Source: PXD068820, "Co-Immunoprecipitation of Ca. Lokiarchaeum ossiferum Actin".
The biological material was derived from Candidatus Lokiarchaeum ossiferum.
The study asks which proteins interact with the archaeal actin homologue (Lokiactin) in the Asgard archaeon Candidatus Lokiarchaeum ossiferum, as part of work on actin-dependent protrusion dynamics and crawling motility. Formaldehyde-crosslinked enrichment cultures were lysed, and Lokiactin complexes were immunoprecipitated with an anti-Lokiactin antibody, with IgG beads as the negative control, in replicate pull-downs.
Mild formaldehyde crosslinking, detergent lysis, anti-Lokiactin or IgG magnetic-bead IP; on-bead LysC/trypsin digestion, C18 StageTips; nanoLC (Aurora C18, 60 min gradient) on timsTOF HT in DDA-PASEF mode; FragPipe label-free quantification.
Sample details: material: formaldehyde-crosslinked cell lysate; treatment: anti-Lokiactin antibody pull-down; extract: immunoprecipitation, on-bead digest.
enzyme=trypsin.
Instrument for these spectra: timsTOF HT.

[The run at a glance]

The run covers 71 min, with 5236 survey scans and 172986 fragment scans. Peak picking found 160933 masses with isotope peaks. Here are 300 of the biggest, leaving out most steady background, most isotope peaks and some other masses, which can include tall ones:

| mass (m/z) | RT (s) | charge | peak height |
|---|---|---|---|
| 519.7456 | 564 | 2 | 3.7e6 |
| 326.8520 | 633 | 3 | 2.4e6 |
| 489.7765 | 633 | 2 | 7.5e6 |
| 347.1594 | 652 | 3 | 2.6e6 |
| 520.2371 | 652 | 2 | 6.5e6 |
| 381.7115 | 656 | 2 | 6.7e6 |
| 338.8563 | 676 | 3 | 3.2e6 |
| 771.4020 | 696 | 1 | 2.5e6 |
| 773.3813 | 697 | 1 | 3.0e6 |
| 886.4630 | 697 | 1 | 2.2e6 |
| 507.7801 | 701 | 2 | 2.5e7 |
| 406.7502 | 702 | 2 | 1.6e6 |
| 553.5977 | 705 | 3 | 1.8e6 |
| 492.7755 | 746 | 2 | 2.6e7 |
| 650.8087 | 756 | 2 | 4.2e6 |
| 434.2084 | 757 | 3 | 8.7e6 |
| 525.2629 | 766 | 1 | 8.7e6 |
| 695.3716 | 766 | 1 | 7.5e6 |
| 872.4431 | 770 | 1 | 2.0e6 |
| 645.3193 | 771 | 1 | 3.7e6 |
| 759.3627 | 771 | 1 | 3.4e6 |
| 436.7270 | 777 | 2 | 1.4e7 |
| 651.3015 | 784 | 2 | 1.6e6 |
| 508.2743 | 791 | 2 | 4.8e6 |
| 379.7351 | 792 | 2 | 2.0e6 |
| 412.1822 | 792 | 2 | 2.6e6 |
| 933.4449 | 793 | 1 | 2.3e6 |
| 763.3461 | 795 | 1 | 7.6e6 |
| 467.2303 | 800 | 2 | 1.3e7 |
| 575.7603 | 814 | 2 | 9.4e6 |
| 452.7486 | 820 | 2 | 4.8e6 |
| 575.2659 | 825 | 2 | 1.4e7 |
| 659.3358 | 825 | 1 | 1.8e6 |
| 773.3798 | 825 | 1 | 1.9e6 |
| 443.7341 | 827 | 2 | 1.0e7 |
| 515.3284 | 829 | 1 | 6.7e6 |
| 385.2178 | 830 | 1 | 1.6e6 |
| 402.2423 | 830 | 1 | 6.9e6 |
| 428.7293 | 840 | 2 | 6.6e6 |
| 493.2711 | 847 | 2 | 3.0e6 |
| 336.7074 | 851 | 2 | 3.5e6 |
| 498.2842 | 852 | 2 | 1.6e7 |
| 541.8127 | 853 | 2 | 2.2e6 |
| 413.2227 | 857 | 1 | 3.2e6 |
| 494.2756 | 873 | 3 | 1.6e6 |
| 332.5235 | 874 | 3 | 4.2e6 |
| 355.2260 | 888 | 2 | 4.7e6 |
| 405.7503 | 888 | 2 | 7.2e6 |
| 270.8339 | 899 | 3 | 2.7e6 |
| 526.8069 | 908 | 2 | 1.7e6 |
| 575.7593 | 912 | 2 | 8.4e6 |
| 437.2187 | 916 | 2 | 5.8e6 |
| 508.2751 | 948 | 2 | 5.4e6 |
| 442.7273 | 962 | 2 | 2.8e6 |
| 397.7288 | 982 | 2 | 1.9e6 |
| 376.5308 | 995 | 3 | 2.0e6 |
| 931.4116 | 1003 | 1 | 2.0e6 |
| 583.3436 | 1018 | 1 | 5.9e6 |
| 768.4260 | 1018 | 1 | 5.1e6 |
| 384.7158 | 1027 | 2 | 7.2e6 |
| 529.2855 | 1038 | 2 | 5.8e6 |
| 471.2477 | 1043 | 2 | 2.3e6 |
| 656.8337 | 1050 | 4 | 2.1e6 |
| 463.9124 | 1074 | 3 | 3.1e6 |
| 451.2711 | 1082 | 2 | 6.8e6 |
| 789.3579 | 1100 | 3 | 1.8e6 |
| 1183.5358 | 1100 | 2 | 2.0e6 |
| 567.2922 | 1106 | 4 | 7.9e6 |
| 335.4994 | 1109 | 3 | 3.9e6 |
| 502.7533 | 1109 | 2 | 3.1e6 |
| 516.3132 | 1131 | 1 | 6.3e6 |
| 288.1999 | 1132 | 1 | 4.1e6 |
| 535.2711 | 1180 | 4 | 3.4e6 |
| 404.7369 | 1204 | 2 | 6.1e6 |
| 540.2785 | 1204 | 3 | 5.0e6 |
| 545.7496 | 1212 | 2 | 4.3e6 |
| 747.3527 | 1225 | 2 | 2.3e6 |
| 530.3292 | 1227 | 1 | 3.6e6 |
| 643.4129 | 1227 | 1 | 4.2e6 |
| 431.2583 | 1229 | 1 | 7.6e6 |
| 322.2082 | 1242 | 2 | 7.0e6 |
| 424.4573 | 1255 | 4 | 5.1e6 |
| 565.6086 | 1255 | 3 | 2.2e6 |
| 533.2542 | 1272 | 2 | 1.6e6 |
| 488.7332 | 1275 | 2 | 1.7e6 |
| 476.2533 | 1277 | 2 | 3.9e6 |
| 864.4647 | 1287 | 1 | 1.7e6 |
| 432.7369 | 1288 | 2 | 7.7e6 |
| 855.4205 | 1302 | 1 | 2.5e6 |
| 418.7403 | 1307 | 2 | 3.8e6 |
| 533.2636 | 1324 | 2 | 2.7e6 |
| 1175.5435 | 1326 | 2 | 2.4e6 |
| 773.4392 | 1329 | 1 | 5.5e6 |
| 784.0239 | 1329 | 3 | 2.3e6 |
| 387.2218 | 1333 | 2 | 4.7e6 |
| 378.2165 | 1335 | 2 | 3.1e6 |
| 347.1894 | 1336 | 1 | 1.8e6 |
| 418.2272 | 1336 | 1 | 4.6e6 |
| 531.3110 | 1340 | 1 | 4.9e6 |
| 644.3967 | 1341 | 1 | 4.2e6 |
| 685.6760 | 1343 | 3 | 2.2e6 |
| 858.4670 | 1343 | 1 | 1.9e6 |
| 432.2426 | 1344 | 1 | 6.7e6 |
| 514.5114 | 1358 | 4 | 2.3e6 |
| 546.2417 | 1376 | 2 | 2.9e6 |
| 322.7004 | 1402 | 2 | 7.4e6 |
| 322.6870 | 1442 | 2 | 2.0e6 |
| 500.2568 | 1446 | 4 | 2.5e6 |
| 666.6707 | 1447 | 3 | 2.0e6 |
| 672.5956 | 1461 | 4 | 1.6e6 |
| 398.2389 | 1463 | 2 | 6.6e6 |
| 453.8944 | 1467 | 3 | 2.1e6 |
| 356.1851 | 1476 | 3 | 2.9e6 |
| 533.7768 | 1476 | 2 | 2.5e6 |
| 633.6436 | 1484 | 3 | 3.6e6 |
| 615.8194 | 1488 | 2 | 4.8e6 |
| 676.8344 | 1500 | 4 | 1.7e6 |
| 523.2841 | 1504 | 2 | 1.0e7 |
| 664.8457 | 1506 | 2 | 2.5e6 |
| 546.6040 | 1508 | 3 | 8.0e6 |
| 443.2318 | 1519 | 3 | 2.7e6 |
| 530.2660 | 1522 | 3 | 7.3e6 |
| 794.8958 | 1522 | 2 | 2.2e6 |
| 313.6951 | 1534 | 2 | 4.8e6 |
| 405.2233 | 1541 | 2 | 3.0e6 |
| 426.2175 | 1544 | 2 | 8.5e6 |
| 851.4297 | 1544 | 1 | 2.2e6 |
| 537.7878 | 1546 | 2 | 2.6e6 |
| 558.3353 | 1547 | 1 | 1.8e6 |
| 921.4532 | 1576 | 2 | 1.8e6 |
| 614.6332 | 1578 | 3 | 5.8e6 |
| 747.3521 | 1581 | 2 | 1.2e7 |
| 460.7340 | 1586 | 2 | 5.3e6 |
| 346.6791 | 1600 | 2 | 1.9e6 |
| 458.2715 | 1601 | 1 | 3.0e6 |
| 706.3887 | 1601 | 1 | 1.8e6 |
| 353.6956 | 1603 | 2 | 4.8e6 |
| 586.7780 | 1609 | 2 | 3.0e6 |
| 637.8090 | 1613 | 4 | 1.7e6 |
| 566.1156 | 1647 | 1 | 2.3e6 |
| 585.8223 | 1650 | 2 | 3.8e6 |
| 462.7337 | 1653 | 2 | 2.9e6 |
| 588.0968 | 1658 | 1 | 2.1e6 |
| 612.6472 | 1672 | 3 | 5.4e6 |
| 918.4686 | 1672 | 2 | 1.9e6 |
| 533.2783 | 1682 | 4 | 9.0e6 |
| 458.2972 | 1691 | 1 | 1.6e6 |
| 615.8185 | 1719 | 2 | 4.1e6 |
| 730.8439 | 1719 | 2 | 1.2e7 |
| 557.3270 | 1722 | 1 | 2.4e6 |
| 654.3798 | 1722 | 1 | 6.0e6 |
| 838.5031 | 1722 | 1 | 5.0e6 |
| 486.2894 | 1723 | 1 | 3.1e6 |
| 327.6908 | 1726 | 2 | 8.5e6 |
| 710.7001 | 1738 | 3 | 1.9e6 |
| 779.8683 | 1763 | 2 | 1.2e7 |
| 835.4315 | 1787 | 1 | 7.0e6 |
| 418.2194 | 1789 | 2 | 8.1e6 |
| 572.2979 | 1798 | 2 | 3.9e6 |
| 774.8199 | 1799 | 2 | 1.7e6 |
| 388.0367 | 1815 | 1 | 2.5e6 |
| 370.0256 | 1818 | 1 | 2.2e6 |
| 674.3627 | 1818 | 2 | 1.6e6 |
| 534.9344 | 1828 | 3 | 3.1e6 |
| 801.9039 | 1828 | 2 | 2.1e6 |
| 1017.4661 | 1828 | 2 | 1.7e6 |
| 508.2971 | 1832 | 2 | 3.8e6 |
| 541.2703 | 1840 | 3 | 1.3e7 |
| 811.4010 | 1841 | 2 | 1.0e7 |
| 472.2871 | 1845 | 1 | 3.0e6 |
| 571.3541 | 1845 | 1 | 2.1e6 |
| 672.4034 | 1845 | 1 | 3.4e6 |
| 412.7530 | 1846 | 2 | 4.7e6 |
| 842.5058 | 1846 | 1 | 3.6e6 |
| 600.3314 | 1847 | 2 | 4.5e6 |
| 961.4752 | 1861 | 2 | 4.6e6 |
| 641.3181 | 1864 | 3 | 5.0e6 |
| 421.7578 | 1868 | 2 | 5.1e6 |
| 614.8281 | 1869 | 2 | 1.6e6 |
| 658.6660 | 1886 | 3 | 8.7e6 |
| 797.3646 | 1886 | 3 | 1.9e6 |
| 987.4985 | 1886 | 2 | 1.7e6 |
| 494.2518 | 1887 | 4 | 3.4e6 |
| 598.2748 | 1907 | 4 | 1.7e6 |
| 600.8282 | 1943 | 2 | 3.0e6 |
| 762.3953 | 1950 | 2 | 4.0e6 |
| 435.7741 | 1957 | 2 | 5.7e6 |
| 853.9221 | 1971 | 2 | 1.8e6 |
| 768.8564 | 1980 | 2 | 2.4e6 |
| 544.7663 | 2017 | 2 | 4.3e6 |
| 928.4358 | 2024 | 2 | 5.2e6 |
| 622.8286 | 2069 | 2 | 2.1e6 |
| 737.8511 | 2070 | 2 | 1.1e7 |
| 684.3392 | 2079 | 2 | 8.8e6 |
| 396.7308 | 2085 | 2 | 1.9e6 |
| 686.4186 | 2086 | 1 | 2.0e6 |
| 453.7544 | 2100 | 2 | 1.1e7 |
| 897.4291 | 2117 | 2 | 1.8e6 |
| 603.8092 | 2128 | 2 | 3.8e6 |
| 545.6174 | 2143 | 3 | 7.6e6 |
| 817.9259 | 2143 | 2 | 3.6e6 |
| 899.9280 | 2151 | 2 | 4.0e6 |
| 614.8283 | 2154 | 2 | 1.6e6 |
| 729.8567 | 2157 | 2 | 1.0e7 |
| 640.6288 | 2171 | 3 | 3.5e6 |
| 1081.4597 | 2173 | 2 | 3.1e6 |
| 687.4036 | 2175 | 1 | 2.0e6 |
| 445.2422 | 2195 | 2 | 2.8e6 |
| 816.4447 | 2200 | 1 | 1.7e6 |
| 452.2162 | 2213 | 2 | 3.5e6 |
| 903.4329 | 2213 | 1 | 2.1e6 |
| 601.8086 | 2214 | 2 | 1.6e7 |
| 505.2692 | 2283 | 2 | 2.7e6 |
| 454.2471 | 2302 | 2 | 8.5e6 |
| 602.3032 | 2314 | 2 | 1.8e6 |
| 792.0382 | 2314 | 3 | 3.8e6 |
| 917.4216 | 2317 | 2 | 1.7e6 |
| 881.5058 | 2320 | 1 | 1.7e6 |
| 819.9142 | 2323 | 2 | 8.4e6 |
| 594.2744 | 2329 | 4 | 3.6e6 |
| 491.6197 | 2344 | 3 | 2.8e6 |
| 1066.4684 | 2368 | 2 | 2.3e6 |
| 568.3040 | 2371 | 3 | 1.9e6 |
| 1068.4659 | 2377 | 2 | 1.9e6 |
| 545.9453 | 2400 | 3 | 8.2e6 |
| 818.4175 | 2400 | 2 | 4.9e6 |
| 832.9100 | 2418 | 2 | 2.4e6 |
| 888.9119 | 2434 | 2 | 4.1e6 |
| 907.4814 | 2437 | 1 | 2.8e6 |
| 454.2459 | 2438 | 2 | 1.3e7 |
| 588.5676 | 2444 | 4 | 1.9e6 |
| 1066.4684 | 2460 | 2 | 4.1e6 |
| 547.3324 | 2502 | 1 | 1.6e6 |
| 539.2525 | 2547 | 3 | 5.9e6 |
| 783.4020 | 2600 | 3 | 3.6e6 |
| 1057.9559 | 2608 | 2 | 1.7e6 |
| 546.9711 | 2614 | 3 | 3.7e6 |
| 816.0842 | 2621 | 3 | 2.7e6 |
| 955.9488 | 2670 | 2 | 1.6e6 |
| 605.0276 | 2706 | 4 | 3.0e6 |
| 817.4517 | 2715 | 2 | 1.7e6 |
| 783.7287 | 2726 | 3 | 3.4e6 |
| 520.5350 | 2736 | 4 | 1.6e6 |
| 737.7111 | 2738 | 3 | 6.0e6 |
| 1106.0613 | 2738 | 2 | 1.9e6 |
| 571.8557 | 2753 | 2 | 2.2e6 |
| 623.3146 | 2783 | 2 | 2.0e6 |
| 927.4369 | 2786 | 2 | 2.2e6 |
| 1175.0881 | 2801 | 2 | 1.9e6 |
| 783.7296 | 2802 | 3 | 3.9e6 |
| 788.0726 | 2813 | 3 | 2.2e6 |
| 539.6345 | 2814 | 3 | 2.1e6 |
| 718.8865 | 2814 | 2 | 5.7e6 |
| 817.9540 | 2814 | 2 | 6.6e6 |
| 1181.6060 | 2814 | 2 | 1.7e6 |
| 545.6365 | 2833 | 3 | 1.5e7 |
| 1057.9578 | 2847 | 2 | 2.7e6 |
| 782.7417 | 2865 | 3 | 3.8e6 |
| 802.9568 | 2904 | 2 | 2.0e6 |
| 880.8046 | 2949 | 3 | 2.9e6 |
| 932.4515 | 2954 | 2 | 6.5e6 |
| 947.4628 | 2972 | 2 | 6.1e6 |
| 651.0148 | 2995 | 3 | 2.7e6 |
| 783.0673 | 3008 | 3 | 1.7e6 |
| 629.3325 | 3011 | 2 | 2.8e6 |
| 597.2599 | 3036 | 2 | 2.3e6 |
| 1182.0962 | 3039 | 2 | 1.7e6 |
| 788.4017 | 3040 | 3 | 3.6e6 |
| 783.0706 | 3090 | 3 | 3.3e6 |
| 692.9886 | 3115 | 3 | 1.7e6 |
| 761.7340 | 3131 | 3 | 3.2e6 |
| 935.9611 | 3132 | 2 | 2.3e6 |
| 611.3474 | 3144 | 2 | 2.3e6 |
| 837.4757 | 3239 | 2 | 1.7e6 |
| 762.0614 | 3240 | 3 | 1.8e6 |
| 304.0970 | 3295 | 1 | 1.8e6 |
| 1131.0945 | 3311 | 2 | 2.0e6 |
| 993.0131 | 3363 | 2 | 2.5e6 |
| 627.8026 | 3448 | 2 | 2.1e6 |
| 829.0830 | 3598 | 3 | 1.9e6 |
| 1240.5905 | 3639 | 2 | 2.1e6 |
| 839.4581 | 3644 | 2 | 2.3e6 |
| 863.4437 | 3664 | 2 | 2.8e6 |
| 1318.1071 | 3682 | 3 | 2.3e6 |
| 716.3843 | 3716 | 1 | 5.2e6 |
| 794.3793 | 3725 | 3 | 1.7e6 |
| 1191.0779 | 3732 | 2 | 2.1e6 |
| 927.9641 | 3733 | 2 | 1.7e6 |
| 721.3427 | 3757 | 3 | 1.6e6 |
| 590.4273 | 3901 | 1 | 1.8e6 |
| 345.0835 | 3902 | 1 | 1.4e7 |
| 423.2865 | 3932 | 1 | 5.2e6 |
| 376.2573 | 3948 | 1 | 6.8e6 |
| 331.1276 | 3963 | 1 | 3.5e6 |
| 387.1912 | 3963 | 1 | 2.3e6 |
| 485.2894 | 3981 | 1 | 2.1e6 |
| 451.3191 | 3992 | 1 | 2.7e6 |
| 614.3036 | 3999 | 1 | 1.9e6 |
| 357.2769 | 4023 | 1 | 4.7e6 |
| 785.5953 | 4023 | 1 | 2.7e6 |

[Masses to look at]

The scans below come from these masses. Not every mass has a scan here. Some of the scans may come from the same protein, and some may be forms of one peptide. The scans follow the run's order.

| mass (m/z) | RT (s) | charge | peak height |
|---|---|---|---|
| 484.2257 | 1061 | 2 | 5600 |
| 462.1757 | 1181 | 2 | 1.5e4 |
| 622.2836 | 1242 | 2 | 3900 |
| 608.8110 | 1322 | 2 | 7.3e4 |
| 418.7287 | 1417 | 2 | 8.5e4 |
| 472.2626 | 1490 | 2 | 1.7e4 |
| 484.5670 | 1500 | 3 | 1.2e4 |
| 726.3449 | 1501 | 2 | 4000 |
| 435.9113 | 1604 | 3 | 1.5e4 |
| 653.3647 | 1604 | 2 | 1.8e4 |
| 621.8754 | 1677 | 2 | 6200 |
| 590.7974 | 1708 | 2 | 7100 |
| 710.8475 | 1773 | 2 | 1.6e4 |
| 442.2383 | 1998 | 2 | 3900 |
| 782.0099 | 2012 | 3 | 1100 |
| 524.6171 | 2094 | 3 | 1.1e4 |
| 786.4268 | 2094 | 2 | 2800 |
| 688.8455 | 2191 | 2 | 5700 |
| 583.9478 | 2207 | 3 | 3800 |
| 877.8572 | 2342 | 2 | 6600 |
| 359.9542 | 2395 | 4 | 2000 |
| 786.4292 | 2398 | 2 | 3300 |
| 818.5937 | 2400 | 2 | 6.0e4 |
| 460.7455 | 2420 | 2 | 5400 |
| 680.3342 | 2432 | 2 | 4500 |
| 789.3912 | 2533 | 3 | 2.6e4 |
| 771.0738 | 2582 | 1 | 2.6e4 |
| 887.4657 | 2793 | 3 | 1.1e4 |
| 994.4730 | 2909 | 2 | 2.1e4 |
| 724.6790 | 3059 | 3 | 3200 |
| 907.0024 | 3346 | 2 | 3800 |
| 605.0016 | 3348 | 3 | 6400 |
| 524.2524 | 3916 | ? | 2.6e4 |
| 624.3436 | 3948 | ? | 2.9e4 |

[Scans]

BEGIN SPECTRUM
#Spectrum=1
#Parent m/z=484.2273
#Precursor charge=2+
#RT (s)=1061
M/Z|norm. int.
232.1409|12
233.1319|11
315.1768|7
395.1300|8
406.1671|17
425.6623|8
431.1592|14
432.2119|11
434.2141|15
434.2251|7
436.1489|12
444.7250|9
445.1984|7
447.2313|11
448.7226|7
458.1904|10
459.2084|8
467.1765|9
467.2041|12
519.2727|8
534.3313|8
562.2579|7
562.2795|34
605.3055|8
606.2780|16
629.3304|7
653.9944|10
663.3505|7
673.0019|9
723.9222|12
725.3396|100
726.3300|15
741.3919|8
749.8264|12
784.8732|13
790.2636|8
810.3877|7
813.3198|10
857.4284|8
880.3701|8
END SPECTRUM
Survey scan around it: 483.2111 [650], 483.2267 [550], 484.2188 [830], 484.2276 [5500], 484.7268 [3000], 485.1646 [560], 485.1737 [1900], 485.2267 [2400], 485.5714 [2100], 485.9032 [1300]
Assignment: NQYQAMGR, probability 95%
From: Uncharacterized protein (NEF87_003302, A0ABY6HXE3)
Fragment matches: y2 (232.14), b3 (406.17), y4 (434.21), y5 (562.28), y6 (725.34)

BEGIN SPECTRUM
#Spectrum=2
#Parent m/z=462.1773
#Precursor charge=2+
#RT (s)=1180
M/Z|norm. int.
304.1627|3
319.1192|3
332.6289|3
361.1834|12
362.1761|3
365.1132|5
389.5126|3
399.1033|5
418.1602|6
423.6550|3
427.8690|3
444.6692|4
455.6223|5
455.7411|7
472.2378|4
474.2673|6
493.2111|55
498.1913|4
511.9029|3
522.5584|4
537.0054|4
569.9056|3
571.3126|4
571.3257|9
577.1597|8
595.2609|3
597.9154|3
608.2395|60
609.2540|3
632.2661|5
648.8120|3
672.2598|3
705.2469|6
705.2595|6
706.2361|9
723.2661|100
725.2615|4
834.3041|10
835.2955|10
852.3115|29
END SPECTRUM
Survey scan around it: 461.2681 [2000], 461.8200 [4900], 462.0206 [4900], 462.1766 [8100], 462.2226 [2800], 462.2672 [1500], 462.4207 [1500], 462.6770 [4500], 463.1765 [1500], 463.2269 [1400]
Assignment: no reliable match

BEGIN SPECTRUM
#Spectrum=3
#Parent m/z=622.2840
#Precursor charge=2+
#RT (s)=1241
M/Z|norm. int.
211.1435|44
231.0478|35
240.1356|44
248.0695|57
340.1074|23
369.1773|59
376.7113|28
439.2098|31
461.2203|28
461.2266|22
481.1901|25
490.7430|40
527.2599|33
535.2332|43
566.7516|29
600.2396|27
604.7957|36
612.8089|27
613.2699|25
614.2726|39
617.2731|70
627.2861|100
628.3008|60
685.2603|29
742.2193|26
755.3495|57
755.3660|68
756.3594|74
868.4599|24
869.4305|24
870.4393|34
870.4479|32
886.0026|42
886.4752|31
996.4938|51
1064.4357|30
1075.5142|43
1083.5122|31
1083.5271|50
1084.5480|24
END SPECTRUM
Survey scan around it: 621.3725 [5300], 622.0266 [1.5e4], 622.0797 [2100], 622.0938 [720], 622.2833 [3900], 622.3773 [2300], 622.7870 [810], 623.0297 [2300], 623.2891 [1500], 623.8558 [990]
Assignment: C(+57.02)SQIQTSYEK, probability 90%
From: ubiquitinyl hydrolase 1 (NEF87_002850, A0ABY6HT25)
Fragment matches: b2 (248.07), y6-18^2 (369.18), y3 (439.21), internal-TSYE (481.19), b5-17 (600.24), p-18^2 (613.27), b5 (617.27), y5 (627.29), y6 (755.35), y8 (996.49), y9 (1083.53)

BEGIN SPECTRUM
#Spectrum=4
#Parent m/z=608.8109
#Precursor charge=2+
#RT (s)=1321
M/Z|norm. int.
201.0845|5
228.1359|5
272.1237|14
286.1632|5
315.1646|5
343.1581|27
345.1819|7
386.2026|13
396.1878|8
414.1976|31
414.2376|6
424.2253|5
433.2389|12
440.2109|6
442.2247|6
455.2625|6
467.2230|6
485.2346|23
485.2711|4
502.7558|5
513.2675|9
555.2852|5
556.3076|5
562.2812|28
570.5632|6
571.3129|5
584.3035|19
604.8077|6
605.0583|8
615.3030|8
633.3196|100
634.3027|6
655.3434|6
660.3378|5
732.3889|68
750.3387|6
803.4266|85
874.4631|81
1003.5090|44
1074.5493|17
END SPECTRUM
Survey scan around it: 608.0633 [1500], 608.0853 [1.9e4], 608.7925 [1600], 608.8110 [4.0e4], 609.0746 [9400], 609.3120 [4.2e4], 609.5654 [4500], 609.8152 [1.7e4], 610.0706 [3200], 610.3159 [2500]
Assignment: AAAEAAVAEAQSK, probability 99%
From: Uncharacterized protein (NEF87_002620, A0ABY6HS47)
Fragment matches: internal-AAE (272.12), a4 (315.16), b4 (343.16), a5 (386.20), b5-18 (396.19), b5 (414.20), y4 (433.24), b6-18 (467.22), b6 (485.23), a7 (556.31), y5 (562.28), b7 (584.30), y6-18 (615.30), y6 (633.32), b8 (655.34), y7 (732.39), y8 (803.43), y9 (874.46), y10 (1003.51), y11 (1074.55)

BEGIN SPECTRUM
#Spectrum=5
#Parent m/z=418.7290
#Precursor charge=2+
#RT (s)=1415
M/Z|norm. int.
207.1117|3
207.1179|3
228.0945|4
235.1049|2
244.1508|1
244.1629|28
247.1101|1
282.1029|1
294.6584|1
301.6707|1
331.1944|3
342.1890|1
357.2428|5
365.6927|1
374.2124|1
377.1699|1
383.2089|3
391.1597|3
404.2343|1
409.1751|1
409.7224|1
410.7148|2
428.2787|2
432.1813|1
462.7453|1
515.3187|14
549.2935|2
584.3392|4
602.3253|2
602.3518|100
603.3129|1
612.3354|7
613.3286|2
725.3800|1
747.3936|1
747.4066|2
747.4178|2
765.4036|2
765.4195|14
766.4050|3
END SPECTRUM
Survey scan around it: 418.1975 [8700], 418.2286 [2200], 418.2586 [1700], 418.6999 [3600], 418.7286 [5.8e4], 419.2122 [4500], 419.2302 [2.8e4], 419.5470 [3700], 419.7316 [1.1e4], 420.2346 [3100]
Assignment: AYSSALPK, probability 99%
From: Crotonobetainyl-CoA reductase (NEF87_003131, A0ABY6HW85)
Fragment matches: a2 (207.11), b2 (235.10), y2 (244.16), y3 (357.24), y7-18^2 (374.21), y7^2 (383.21), b4-18 (391.16), b4 (409.18), p-18^2 (409.72), y4 (428.28), y5 (515.32), y6-18 (584.34), y6 (602.35), y7-18 (747.41), y7 (765.42)

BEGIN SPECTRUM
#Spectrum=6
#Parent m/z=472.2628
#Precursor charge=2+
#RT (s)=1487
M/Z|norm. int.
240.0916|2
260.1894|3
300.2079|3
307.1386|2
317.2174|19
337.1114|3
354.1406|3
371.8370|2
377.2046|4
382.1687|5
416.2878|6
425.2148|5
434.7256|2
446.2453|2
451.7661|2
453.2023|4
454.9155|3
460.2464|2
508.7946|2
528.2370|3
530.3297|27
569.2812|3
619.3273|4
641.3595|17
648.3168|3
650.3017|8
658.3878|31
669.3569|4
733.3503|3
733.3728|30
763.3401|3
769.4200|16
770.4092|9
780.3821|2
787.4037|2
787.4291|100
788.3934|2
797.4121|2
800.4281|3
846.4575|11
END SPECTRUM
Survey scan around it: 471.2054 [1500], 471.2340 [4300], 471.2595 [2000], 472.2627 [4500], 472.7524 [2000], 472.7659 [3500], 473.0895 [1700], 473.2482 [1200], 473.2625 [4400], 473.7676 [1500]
Assignment: GVEQNVGLK, probability 99%
From: Uncharacterized protein (NEF87_002620, A0ABY6HS47)
Fragment matches: y3 (317.22), y4 (416.29), b5 (528.24), y5 (530.33), y6-17 (641.36), y6 (658.39), y7-18 (769.42), y7-17 (770.41), b8-17 (780.38), y7 (787.43), b8 (797.41)

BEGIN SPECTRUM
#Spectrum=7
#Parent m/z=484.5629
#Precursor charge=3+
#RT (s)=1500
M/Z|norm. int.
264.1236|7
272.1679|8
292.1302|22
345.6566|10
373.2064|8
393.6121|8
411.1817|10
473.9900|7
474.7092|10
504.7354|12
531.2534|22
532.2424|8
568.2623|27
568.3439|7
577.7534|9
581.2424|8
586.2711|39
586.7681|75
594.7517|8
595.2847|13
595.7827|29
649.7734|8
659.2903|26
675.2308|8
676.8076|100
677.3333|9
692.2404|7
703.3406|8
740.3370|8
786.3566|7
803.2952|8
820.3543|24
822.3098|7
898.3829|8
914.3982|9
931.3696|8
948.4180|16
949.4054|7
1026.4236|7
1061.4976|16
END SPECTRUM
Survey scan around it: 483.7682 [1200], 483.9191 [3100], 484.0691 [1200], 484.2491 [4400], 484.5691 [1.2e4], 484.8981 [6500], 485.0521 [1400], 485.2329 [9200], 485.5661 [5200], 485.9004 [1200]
Assignment: VYQLQHDYEEK, probability 99%
From: HTH arsR-type domain-containing protein (NEF87_003809, A0ABY6HYA0)
Fragment matches: internal-YQ (292.13), y7^2 (474.71), y8^2 (531.25), y4 (568.26), y9-18^2 (586.27), y9-17^2 (586.77), y9^2 (595.28), y10^2 (676.81), y6 (820.35), y7-17 (931.37), y7 (948.42), y8 (1061.50)

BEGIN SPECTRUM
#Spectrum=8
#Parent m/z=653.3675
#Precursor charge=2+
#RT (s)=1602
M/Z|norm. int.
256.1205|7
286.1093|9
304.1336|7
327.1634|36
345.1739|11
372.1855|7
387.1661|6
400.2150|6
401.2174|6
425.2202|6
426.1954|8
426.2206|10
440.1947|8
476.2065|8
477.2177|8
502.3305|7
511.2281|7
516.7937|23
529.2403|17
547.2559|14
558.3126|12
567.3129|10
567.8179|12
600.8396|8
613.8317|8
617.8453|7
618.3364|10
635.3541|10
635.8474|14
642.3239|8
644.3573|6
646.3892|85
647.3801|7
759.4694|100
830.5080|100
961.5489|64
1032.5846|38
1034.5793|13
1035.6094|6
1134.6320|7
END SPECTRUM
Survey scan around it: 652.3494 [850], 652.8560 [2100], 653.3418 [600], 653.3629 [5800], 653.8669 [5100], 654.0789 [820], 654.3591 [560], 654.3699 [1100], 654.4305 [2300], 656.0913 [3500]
Assignment: ATTAMAIGSNIKK, probability 99%
From: Crotonobetainyl-CoA reductase (NEF87_003131, A0ABY6HW85)
Fragment matches: internal-TAM (304.13), b4-18 (327.16), b4 (345.17), internal-IGSN (372.19), y4 (502.33), y10^2 (516.79), b6-18 (529.24), b6 (547.26), y11-18^2 (558.31), y11^2 (567.31), y11^2 13C (567.82), y12^2 (617.85), b7-18 (642.32), p-18^2 (644.36), y6 (646.39), y7 (759.47), y8 (830.51), y9 (961.55), y10 (1032.58)

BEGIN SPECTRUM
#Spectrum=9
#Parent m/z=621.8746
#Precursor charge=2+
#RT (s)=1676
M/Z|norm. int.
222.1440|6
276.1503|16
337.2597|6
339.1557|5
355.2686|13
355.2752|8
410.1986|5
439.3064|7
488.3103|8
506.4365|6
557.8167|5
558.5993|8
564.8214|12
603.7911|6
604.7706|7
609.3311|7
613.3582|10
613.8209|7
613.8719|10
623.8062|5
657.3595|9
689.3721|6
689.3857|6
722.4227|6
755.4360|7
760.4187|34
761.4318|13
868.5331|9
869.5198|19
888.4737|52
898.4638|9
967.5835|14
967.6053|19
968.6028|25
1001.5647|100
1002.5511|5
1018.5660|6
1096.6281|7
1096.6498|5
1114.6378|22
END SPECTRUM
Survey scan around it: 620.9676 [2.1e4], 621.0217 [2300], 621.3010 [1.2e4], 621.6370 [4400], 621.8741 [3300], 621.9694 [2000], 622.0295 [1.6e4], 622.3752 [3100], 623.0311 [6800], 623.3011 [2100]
Assignment: KIIQANSLVEK, probability 99%
From: Uncharacterized protein (NEF87_004807, A0ABY6I074)
Fragment matches: y2 (276.15), b3-18 (337.26), b3 (355.27), y4 (488.31), y10^2 (557.82), p-17^2 (613.36), y6 (689.39), b7 (755.44), y7 (760.42), b8 (868.53), y8 (888.47), b9 (967.58), y9 (1001.56), b10 (1096.63), y10 (1114.64)

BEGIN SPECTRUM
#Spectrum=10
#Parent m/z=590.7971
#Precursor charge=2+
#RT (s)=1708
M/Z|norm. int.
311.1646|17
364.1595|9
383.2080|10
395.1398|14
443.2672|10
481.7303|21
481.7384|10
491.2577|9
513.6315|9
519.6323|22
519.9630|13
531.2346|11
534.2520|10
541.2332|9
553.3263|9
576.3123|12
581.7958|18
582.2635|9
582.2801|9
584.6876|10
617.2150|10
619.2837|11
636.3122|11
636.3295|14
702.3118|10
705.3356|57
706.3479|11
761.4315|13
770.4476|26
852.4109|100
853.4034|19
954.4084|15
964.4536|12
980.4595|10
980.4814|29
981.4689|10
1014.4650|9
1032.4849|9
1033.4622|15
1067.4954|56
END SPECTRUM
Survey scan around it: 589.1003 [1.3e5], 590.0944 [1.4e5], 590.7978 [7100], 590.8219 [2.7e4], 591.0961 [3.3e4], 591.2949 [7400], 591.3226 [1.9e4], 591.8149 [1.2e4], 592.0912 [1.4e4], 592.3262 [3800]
Assignment: ISQFEDNISK, probability 90%
From: ubiquitinyl hydrolase 1 (NEF87_002850, A0ABY6HT25)
Fragment matches: y4-18 (443.27), y8-18^2 (481.73), y9^2 (534.25), p-18^2 (581.80), p-17^2 (582.28), b6-18 (702.31), y6 (705.34), y7 (852.41), y8 (980.46), y8 13C (981.47), y9 (1067.50)

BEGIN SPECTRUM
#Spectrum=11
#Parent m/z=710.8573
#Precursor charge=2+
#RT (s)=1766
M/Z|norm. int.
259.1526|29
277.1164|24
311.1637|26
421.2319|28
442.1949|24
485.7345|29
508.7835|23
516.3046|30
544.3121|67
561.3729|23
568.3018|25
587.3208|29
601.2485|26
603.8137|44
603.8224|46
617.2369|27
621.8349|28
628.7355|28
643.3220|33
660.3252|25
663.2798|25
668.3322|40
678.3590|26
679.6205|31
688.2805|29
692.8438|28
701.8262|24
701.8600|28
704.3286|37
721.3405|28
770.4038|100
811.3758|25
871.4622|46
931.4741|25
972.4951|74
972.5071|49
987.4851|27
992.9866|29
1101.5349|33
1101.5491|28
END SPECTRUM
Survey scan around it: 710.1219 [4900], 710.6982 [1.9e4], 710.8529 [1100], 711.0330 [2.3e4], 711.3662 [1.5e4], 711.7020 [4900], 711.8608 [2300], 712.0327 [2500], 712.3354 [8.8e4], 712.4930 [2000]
Assignment: TAFETTPEPNVSK, probability 95%
From: RAP domain-containing protein (NEF87_002915, A0ABY6HSZ1)
Fragment matches: y5 (544.31), y12^2 (660.33), p-18^2 (701.86), y7 (770.40), y8 (871.46), y9 (972.50), y10 (1101.55)

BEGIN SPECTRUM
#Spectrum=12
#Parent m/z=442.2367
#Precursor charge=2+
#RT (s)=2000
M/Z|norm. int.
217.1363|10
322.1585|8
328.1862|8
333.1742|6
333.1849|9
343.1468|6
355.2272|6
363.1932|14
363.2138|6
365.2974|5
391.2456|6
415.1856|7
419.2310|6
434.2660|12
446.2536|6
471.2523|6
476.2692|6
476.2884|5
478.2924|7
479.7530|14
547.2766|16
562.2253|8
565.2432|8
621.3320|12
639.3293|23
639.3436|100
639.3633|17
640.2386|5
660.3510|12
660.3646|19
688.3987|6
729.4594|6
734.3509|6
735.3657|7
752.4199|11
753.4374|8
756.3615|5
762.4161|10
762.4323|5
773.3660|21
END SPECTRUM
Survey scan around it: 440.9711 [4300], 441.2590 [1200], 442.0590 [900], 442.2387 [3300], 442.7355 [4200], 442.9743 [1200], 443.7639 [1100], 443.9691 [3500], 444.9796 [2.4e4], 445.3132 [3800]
Assignment: MIYLSTR, probability 95%
From: Uncharacterized protein (NEF87_003302, A0ABY6HXE3)
Fragment matches: a2 (217.14), y3 (363.19), y4 (476.29), y5-18 (621.33), y5 (639.34), y6 (752.42)

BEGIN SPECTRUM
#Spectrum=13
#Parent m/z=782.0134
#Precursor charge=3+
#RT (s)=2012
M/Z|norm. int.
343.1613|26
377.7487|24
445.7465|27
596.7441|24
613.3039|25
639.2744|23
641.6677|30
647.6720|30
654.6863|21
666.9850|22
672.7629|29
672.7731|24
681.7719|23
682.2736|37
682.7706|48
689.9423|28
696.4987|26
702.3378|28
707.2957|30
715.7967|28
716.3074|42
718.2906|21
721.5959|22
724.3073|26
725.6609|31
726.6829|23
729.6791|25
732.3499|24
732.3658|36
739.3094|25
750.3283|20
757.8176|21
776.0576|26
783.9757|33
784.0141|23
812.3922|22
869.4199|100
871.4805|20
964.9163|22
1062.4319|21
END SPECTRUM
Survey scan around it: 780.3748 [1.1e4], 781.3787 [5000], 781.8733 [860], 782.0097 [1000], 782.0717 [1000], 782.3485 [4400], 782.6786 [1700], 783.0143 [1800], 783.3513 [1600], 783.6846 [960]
Assignment: KTEQDDSEEENGLGYTNTWK, probability 60%
From: Uncharacterized protein (NEF87_004807, A0ABY6I074), if the peptide is right
Fragment matches: b12-18^2 (672.76), b12^2 (681.77), b12^2 13C (682.27), b12^2 13C2 (682.77), y19^3 (739.31), b14-18^2 (757.82), y6 (812.39), y7 (869.42), b9 (1062.43)

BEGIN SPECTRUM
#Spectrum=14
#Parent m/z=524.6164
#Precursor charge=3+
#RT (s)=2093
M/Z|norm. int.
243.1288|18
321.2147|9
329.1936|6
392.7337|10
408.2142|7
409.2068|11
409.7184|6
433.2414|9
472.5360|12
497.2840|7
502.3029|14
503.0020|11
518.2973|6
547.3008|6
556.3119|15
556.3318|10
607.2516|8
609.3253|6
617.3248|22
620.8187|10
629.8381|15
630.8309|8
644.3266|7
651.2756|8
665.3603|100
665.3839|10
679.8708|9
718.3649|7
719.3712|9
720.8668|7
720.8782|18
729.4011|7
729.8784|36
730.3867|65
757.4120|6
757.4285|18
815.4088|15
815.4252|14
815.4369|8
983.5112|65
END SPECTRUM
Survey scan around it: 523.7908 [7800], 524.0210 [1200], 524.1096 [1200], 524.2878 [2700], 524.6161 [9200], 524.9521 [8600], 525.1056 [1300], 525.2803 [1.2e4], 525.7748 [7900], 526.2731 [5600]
Assignment: LEAFKPAPTDEVVR, probability 99%
From: Uncharacterized protein (NEF87_002620, A0ABY6HS47)
Fragment matches: y7^2 (408.21), y4 (502.30), y10-18^2 (547.30), y10^2 (556.31), y5 (617.32), y11^2 (629.84), y12^2 (665.36), y6 (718.36), y13-18^2 (720.88), y13^2 (729.88), b7 (757.43), y7 (815.43), y9 (983.51)

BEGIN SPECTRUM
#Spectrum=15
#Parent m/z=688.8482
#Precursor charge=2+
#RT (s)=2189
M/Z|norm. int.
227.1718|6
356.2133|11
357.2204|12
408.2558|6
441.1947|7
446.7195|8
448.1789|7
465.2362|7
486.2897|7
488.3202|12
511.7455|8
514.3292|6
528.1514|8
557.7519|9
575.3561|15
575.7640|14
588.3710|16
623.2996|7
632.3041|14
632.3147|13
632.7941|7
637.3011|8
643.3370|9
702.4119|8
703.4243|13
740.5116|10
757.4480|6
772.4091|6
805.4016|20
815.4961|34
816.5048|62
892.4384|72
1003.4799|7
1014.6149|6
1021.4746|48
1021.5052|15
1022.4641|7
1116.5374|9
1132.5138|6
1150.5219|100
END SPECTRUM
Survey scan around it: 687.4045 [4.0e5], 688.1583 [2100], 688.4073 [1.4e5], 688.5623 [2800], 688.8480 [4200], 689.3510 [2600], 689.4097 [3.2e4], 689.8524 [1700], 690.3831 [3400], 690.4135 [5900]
Assignment: ILEESDDSSLIR, probability 99%
From: ubiquitinyl hydrolase 1 (NEF87_002850, A0ABY6HT25)
Fragment matches: b2 (227.17), b3 (356.21), y8^2 (446.72), y4 (488.32), y5 (575.36), y10^2 (575.76), y11-18^2 (623.30), y11^2 (632.30), y7 (805.40), y8 (892.44), y9-18 (1003.48), y9 (1021.47), y10-18 (1132.51), y10 (1150.52)

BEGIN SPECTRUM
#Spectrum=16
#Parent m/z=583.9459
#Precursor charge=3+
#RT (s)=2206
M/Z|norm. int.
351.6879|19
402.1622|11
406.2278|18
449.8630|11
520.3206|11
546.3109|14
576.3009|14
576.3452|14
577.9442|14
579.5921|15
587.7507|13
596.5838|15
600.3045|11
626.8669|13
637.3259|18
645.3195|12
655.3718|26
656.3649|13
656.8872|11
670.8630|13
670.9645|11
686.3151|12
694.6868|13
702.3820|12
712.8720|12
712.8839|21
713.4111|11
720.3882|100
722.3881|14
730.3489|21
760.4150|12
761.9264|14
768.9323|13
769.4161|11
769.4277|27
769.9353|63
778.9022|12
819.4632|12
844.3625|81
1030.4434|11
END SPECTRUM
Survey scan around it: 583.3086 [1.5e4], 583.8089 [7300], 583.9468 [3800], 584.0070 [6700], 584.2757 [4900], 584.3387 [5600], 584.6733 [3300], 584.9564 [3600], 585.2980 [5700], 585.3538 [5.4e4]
Assignment: KNELDEDWGSGITSAK, probability 90%
From: ubiquitinyl hydrolase 1 (NEF87_002850, A0ABY6HT25)
Fragment matches: y8-18^2 (351.69), y4 (406.23), p-18^3 (577.94), b10^2 (587.75), b5 (600.30), y8-18 (702.38), y8 (720.39), b7 (844.36), b8 (1030.44)

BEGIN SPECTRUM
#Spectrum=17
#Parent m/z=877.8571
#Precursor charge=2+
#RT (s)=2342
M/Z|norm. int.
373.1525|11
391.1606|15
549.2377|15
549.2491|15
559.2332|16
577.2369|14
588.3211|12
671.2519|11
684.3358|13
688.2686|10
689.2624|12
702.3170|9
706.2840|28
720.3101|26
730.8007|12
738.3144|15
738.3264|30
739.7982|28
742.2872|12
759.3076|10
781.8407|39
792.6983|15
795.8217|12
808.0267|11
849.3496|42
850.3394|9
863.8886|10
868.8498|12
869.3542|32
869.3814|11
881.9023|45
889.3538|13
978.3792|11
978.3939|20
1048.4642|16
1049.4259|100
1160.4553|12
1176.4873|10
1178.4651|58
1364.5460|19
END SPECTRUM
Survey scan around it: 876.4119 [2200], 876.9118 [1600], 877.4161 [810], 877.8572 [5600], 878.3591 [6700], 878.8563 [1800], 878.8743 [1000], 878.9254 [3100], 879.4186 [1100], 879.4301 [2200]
Assignment: EFNWEAEEDDDVEK, probability 99%
From: Uncharacterized protein (NEF87_002620, A0ABY6HS47)
Fragment matches: b3-18 (373.15), b3 (391.16), a4 (549.25), b4-18 (559.23), b4 (577.24), b5-18 (688.27), b5-17 (689.26), b5 (706.28), y6 (720.31), y12-18^2 (730.80), y12^2 (739.80), b6-18 (759.31), y7 (849.35), p-18^2 (868.85), p-17^2 (869.35), y8 (978.39), y9 (1049.43), y10-18 (1160.46), y10 (1178.47), y11 (1364.55)

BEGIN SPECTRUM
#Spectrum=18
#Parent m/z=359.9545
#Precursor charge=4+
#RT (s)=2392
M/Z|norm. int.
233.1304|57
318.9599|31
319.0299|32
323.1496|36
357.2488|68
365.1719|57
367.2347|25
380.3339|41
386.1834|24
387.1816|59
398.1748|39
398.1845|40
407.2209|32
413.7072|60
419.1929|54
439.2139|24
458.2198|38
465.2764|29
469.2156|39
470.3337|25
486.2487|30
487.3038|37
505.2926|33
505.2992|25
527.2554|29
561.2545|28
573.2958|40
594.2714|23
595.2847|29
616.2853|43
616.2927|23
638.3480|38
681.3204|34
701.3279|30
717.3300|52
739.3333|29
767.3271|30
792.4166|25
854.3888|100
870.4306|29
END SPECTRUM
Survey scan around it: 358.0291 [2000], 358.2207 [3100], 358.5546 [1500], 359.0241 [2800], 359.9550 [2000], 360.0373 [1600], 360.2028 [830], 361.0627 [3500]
Assignment: PYHAFTHIIPLK, probability 99%
From: HTH arsR-type domain-containing protein (NEF87_003809, A0ABY6HYA0)
Fragment matches: a2 (233.13), y3 (357.25), internal-FTH (386.18), b3 (398.18), internal-THII (465.28), b4 (469.22), y4 (470.33), b5 (616.29), b6 (717.33), b7 (854.39)

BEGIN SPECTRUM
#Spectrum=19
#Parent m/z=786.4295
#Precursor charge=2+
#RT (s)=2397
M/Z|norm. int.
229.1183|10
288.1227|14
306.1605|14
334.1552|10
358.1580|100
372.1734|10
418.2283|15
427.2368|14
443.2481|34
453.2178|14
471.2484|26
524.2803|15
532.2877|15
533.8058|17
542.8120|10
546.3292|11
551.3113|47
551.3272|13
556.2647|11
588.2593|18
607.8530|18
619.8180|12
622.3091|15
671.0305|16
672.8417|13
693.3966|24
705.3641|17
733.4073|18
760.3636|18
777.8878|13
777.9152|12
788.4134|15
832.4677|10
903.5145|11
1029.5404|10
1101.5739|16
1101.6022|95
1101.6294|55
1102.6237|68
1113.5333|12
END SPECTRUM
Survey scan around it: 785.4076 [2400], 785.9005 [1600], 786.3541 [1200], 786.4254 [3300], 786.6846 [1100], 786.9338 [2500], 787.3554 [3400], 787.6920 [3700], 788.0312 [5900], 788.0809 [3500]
Assignment: VEEIPTAVSTPSITK, probability 90%
From: Phospholipid/glycerol acyltransferase domain-containing protein (NEF87_000904, A0ABY6HM80)
Fragment matches: b2 (229.12), b3 (358.16), internal-EEI (372.17), a4 (443.25), b4 (471.25), y11^2 (551.31), y12^2 (607.85), y7 (733.41), p-17^2 (777.92), y8 (832.47), y9 (903.51), y11 (1101.60)

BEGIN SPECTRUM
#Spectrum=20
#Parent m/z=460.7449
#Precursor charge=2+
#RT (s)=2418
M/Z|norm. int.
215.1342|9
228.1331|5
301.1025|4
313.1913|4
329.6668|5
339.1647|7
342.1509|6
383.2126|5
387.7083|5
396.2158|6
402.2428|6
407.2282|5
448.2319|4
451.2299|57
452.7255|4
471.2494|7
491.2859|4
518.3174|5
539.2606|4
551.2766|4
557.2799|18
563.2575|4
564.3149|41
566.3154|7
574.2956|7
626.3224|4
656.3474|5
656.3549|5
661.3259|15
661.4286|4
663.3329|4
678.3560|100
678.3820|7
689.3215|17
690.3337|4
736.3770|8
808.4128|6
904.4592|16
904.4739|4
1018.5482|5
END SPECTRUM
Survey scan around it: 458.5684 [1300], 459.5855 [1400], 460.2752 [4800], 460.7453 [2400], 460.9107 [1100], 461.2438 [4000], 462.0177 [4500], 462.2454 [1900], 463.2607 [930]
Assignment: EINIFER, probability 70%
From: HTH arsR-type domain-containing protein (NEF87_003809, A0ABY6HYA0), if the peptide is right
Fragment matches: internal-IN (228.13), b3-18 (339.16), y6-17^2 (387.71), y3 (451.23), y4 (564.31), y5-17 (661.33), y5 (678.36)

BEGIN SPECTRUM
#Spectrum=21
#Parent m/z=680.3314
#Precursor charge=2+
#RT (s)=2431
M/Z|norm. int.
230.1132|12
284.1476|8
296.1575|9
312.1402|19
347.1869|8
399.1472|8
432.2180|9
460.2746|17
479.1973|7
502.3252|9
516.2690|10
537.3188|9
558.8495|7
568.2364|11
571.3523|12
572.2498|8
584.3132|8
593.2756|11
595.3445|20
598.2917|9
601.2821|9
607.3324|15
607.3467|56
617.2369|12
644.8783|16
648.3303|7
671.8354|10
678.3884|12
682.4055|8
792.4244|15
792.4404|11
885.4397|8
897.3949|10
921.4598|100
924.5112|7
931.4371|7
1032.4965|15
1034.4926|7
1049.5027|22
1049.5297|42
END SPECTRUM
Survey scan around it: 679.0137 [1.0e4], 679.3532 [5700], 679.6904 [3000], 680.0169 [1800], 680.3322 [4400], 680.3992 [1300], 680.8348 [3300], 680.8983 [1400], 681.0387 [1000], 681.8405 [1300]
Assignment: FYQENAFLEAK, probability 99%
From: ubiquitinyl hydrolase 1 (NEF87_002850, A0ABY6HT25)
Fragment matches: y3 (347.19), y4 (460.27), y9-18^2 (516.27), b4 (568.24), y10-17^2 (598.29), y5 (607.35), y6 (678.39), y7 (792.42), y8 (921.46), y9-17 (1032.50), y9 (1049.53)

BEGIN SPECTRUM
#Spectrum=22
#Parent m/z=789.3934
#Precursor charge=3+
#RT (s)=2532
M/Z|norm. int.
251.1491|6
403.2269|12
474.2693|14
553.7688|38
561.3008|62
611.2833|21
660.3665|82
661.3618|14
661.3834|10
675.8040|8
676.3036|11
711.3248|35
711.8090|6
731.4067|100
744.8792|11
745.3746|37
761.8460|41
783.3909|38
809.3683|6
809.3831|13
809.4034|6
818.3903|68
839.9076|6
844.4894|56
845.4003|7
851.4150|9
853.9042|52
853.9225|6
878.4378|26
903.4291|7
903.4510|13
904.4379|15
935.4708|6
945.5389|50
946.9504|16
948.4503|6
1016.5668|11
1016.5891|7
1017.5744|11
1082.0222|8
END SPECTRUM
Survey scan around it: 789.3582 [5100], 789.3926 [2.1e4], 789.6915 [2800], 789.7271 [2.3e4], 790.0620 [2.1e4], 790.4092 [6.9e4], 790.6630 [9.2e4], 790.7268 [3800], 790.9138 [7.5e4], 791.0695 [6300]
Assignment: IHKGETPDPMDEATLAVSAAQGK, probability 99%
From: Crotonobetainyl-CoA reductase (NEF87_003131, A0ABY6HW85)
Fragment matches: b2 (251.15), y4 (403.23), y5 (474.27), b10^2 (553.77), y6 (561.30), b11^2 (611.28), y7 (660.37), b12^2 (675.80), b12^2 13C (676.30), b13^2 (711.32), y8 (731.41), y15^2 (744.88), b14^2 (761.85), p-18^3 (783.39), b15-18^2 (809.38), b15^2 (818.39), y9 (844.49), b16-17^2 (845.40), b16^2 (853.90), b8 (878.44), b17^2 (903.45), y10 (945.54), b18^2 (946.95), y11 (1016.57), y11 13C (1017.57), b21^2 (1082.02)

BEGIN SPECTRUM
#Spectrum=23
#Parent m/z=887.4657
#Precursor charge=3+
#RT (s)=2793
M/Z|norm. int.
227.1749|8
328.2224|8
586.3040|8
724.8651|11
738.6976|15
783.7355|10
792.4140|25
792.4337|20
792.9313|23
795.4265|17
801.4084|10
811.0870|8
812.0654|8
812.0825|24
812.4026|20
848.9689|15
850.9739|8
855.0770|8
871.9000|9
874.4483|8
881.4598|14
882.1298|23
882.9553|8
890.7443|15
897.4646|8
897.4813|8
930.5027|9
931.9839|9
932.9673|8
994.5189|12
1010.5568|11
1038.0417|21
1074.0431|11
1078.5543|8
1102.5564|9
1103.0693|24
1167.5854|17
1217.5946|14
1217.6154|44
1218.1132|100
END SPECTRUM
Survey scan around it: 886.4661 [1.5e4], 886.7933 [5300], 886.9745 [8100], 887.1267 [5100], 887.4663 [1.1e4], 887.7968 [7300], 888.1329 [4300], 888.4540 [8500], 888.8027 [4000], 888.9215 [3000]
Assignment: IITEESQYLPESDKLNLQNAINK, probability 90%
From: Crotonobetainyl-CoA reductase (NEF87_003131, A0ABY6HW85)
Fragment matches: b2 (227.17), b3 (328.22), b5 (586.30), y14^2 (792.41), b7 (801.41), y15^2 (848.97), p-18^3 (881.46), y8-17 (897.48), y16^2 (930.50), y17^2 (994.52), y9-17 (1010.56), y18^2 (1038.04), y19^2 (1102.56), y21^2 (1217.62), y21^2 13C (1218.11)

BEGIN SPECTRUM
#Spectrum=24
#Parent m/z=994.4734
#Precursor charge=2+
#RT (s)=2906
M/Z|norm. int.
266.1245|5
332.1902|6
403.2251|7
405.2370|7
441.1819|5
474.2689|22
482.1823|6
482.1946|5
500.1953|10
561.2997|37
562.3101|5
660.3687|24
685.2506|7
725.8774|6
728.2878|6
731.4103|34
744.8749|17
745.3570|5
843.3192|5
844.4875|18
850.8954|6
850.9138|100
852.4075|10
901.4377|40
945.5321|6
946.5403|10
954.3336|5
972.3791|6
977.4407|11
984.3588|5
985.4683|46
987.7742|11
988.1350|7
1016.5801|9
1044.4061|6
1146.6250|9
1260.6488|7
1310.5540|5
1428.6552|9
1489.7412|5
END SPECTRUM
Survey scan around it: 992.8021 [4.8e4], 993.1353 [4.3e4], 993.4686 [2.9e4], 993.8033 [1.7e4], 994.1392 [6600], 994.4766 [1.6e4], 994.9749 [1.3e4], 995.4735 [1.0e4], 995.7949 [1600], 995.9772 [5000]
Compared with scan 22, this peptide measures about 378.23 Da lighter. The peaks in common include scan 22's y5, y6, y7, y8, y9, y10, y11 and y15^2.
Assignment: GETPDPMDEATLAVSAAQGK, probability 99%
From: Crotonobetainyl-CoA reductase (NEF87_003131, A0ABY6HW85)
Fragment matches: y3 (332.19), y4 (403.23), internal-PDPM (441.18), y5 (474.27), b5-18 (482.18), b5 (500.20), y6 (561.30), y7 (660.37), internal-PDPMDE (685.25), b7 (728.29), y8 (731.41), y15^2 (744.87), b8 (843.32), y9 (844.49), y17^2 (850.91), y18^2 (901.44), y10 (945.53), b9-18 (954.33), b9 (972.38), p-18^2 (985.47), y11 (1016.58), y13 (1260.65), b13-18 (1310.55)

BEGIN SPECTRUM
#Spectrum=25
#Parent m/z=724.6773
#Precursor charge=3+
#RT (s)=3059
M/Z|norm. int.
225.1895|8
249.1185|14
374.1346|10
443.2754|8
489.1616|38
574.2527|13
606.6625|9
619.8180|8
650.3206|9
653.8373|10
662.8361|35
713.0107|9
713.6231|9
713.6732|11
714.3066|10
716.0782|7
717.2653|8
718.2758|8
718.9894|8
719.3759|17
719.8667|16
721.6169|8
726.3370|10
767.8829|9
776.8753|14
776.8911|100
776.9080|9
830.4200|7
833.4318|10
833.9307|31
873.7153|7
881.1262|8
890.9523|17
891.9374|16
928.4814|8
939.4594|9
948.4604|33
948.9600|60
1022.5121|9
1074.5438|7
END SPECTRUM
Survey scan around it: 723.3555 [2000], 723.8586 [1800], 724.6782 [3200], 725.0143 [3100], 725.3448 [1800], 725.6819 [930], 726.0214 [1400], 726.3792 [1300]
Assignment: EFDDIDISTFKEEELDVK, probability 90%
From: ubiquitinyl hydrolase 1 (NEF87_002850, A0ABY6HT25)
Fragment matches: b3-18 (374.13), b4-18 (489.16), y11^2 (662.84), y12^2 (719.38), y13-18^2 (767.88), y13^2 (776.89), y14^2 (833.43), y15^2 (890.95), y16-18^2 (939.46), y16^2 (948.46), y16^2 13C (948.96)

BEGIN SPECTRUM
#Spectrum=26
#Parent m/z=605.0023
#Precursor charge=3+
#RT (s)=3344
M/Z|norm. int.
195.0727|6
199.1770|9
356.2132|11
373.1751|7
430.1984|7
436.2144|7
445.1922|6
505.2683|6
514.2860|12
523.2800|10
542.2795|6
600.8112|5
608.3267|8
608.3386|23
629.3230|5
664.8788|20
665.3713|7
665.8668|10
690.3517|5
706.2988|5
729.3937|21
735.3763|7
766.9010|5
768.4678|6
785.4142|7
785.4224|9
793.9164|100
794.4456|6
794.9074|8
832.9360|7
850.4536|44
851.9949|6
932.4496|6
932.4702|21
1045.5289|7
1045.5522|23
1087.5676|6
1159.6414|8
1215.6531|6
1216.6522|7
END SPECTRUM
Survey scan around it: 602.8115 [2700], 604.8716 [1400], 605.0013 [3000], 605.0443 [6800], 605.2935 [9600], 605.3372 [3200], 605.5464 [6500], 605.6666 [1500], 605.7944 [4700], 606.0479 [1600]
Assignment: ILEELGIIEEIREEK, probability 99%
From: HTH arsR-type domain-containing protein (NEF87_003809, A0ABY6HYA0)
Fragment matches: a2 (199.18), b3 (356.21), y8^2 (523.28), y10^2 (608.33), y11^2 (664.88), y12^2 (729.39), y6-18 (785.41), y13^2 (793.92), y14^2 (850.45), y7 (932.47), y8 (1045.55), y10 (1215.65), y10 13C (1216.65)

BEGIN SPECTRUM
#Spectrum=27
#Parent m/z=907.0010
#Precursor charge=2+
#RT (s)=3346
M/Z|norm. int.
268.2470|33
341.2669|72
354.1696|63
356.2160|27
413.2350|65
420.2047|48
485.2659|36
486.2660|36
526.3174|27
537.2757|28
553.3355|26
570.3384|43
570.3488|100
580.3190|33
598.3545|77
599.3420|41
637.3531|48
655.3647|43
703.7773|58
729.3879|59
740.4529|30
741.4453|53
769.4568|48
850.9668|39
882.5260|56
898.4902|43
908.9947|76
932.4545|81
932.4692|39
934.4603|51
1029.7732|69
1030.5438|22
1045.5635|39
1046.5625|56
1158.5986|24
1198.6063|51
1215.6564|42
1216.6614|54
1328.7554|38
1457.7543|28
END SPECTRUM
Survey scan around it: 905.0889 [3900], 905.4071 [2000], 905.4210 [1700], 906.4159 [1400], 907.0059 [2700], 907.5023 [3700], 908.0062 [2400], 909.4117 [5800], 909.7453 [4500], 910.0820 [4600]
Same neutral mass as scan 26, at another charge and at about the same time. Shared peaks include scan 26's b3, y7, y8, y10 and y12^2.
Assignment: ILEELGIIEEIREEK, probability 90%
From: HTH arsR-type domain-containing protein (NEF87_003809, A0ABY6HYA0)
Fragment matches: b3 (356.22), b4 (485.27), a5 (570.35), b5 (598.35), b6-18 (637.35), b6 (655.36), y12^2 (729.39), p-17^2 (898.49), y7 (932.47), y8 (1045.56), y10 (1215.66), y10 13C (1216.66), y11 (1328.76)

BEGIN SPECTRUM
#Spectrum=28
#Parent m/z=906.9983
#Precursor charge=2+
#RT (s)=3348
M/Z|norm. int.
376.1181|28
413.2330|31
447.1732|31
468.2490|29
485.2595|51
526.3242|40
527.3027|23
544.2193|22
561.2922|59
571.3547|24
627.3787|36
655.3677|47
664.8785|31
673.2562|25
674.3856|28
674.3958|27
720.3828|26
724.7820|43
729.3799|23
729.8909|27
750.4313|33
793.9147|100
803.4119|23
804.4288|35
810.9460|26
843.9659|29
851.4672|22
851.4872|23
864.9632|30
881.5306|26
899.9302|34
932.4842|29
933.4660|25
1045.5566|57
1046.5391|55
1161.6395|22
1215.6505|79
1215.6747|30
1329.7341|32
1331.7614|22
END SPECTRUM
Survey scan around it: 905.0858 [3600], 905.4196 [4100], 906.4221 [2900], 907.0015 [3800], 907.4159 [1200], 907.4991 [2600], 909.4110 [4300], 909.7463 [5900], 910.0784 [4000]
The same neutral mass as scan 26, in a different charge state and at about the same time. Shared peaks include scan 26's y7, y8, y10, y11^2 and y13^2.
Assignment: ILEELGIIEEIREEK, probability 99%
From: HTH arsR-type domain-containing protein (NEF87_003809, A0ABY6HYA0)
Fragment matches: b4 (485.26), y4 (561.29), b6 (655.37), y11^2 (664.88), y5 (674.39), y12-18^2 (720.38), b7-18 (750.43), y13^2 (793.91), y6 (803.41), b8 (881.53), y7 (932.48), y8 (1045.56), y10 (1215.65)

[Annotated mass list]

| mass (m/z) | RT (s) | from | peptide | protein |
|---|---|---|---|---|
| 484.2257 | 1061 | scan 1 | NQYQAMGR | Uncharacterized protein (A0ABY6HXE3) |
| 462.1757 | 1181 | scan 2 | unknown | - |
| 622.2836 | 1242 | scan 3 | C(+57.02)SQIQTSYEK | ubiquitinyl hydrolase 1 (A0ABY6HT25) |
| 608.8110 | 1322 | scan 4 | AAAEAAVAEAQSK | Uncharacterized protein (A0ABY6HS47) |
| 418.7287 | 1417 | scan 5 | AYSSALPK | Crotonobetainyl-CoA reductase (A0ABY6HW85) |
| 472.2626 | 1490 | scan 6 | GVEQNVGLK | Uncharacterized protein (A0ABY6HS47) |
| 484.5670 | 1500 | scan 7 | VYQLQHDYEEK | HTH arsR-type domain-containing protein (A0ABY6HYA0) |
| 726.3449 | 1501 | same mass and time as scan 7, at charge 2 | VYQLQHDYEEK | HTH arsR-type domain-containing protein (A0ABY6HYA0) |
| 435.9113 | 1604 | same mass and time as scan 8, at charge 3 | ATTAMAIGSNIKK | Crotonobetainyl-CoA reductase (A0ABY6HW85) |
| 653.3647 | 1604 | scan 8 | ATTAMAIGSNIKK | Crotonobetainyl-CoA reductase (A0ABY6HW85) |
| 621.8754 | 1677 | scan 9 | KIIQANSLVEK | Uncharacterized protein (A0ABY6I074) |
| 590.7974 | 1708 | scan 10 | ISQFEDNISK | ubiquitinyl hydrolase 1 (A0ABY6HT25) |
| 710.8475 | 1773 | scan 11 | TAFETTPEPNVSK | RAP domain-containing protein (A0ABY6HSZ1) |
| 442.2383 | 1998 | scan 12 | MIYLSTR | Uncharacterized protein (A0ABY6HXE3) |
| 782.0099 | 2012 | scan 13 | KTEQDDSEEENGLGYTNTWK (uncertain) | Uncharacterized protein (A0ABY6I074), if the peptide is right |
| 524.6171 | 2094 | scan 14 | LEAFKPAPTDEVVR | Uncharacterized protein (A0ABY6HS47) |
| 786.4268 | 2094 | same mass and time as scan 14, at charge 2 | LEAFKPAPTDEVVR | Uncharacterized protein (A0ABY6HS47) |
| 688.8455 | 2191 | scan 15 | ILEESDDSSLIR | ubiquitinyl hydrolase 1 (A0ABY6HT25) |
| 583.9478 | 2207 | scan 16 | KNELDEDWGSGITSAK | ubiquitinyl hydrolase 1 (A0ABY6HT25) |
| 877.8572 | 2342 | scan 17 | EFNWEAEEDDDVEK | Uncharacterized protein (A0ABY6HS47) |
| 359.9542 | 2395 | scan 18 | PYHAFTHIIPLK | HTH arsR-type domain-containing protein (A0ABY6HYA0) |
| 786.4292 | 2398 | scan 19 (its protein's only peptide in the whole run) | VEEIPTAVSTPSITK | Phospholipid/glycerol acyltransferase domain-containing protein (A0ABY6HM80) (rests on one peptide) |
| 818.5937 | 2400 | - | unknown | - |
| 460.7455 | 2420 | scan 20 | EINIFER (uncertain) | HTH arsR-type domain-containing protein (A0ABY6HYA0), if the peptide is right |
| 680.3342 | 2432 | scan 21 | FYQENAFLEAK | ubiquitinyl hydrolase 1 (A0ABY6HT25) |
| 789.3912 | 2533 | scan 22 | IHKGETPDPMDEATLAVSAAQGK | Crotonobetainyl-CoA reductase (A0ABY6HW85) |
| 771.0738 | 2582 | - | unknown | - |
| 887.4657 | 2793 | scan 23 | IITEESQYLPESDKLNLQNAINK | Crotonobetainyl-CoA reductase (A0ABY6HW85) |
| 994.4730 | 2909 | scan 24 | GETPDPMDEATLAVSAAQGK | Crotonobetainyl-CoA reductase (A0ABY6HW85) |
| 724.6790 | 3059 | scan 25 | EFDDIDISTFKEEELDVK | ubiquitinyl hydrolase 1 (A0ABY6HT25) |
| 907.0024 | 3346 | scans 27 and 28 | ILEELGIIEEIREEK | HTH arsR-type domain-containing protein (A0ABY6HYA0) |
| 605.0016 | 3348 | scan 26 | ILEELGIIEEIREEK | HTH arsR-type domain-containing protein (A0ABY6HYA0) |
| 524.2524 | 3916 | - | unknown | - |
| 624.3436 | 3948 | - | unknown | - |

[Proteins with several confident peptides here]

- Scans 1 and 12: 2 peptides of Uncharacterized protein (NEF87_003302, A0ABY6HXE3). These scans cover residues 1-7 and 155-162 of its 232 residues.
- Scans 3, 10, 15, 16, 21 and 25: 6 peptides of ubiquitinyl hydrolase 1 (NEF87_002850, A0ABY6HT25). These scans cover residues 186-206, 215-226, 271-286, 308-317 and 783-800 of its 867 residues.
- Scans 4, 6, 14 and 17: 4 peptides of Uncharacterized protein (NEF87_002620, A0ABY6HS47). These scans cover residues 60-68, 117-129, 195-208 and 238-251 of its 274 residues.
- Scans 5, 8, 22, 23 and 24: 5 peptides of Crotonobetainyl-CoA reductase (NEF87_003131, A0ABY6HW85). These scans cover residues 342-364, 427-439, 462-484 and 499-506 of its 521 residues.
- Scans 7, 18, 26, 27 and 28: 3 peptides of HTH arsR-type domain-containing protein (NEF87_003809, A0ABY6HYA0). These scans cover residues 54-68, 77-87 and 209-220 of its 232 residues. Scan 20 may belong here too.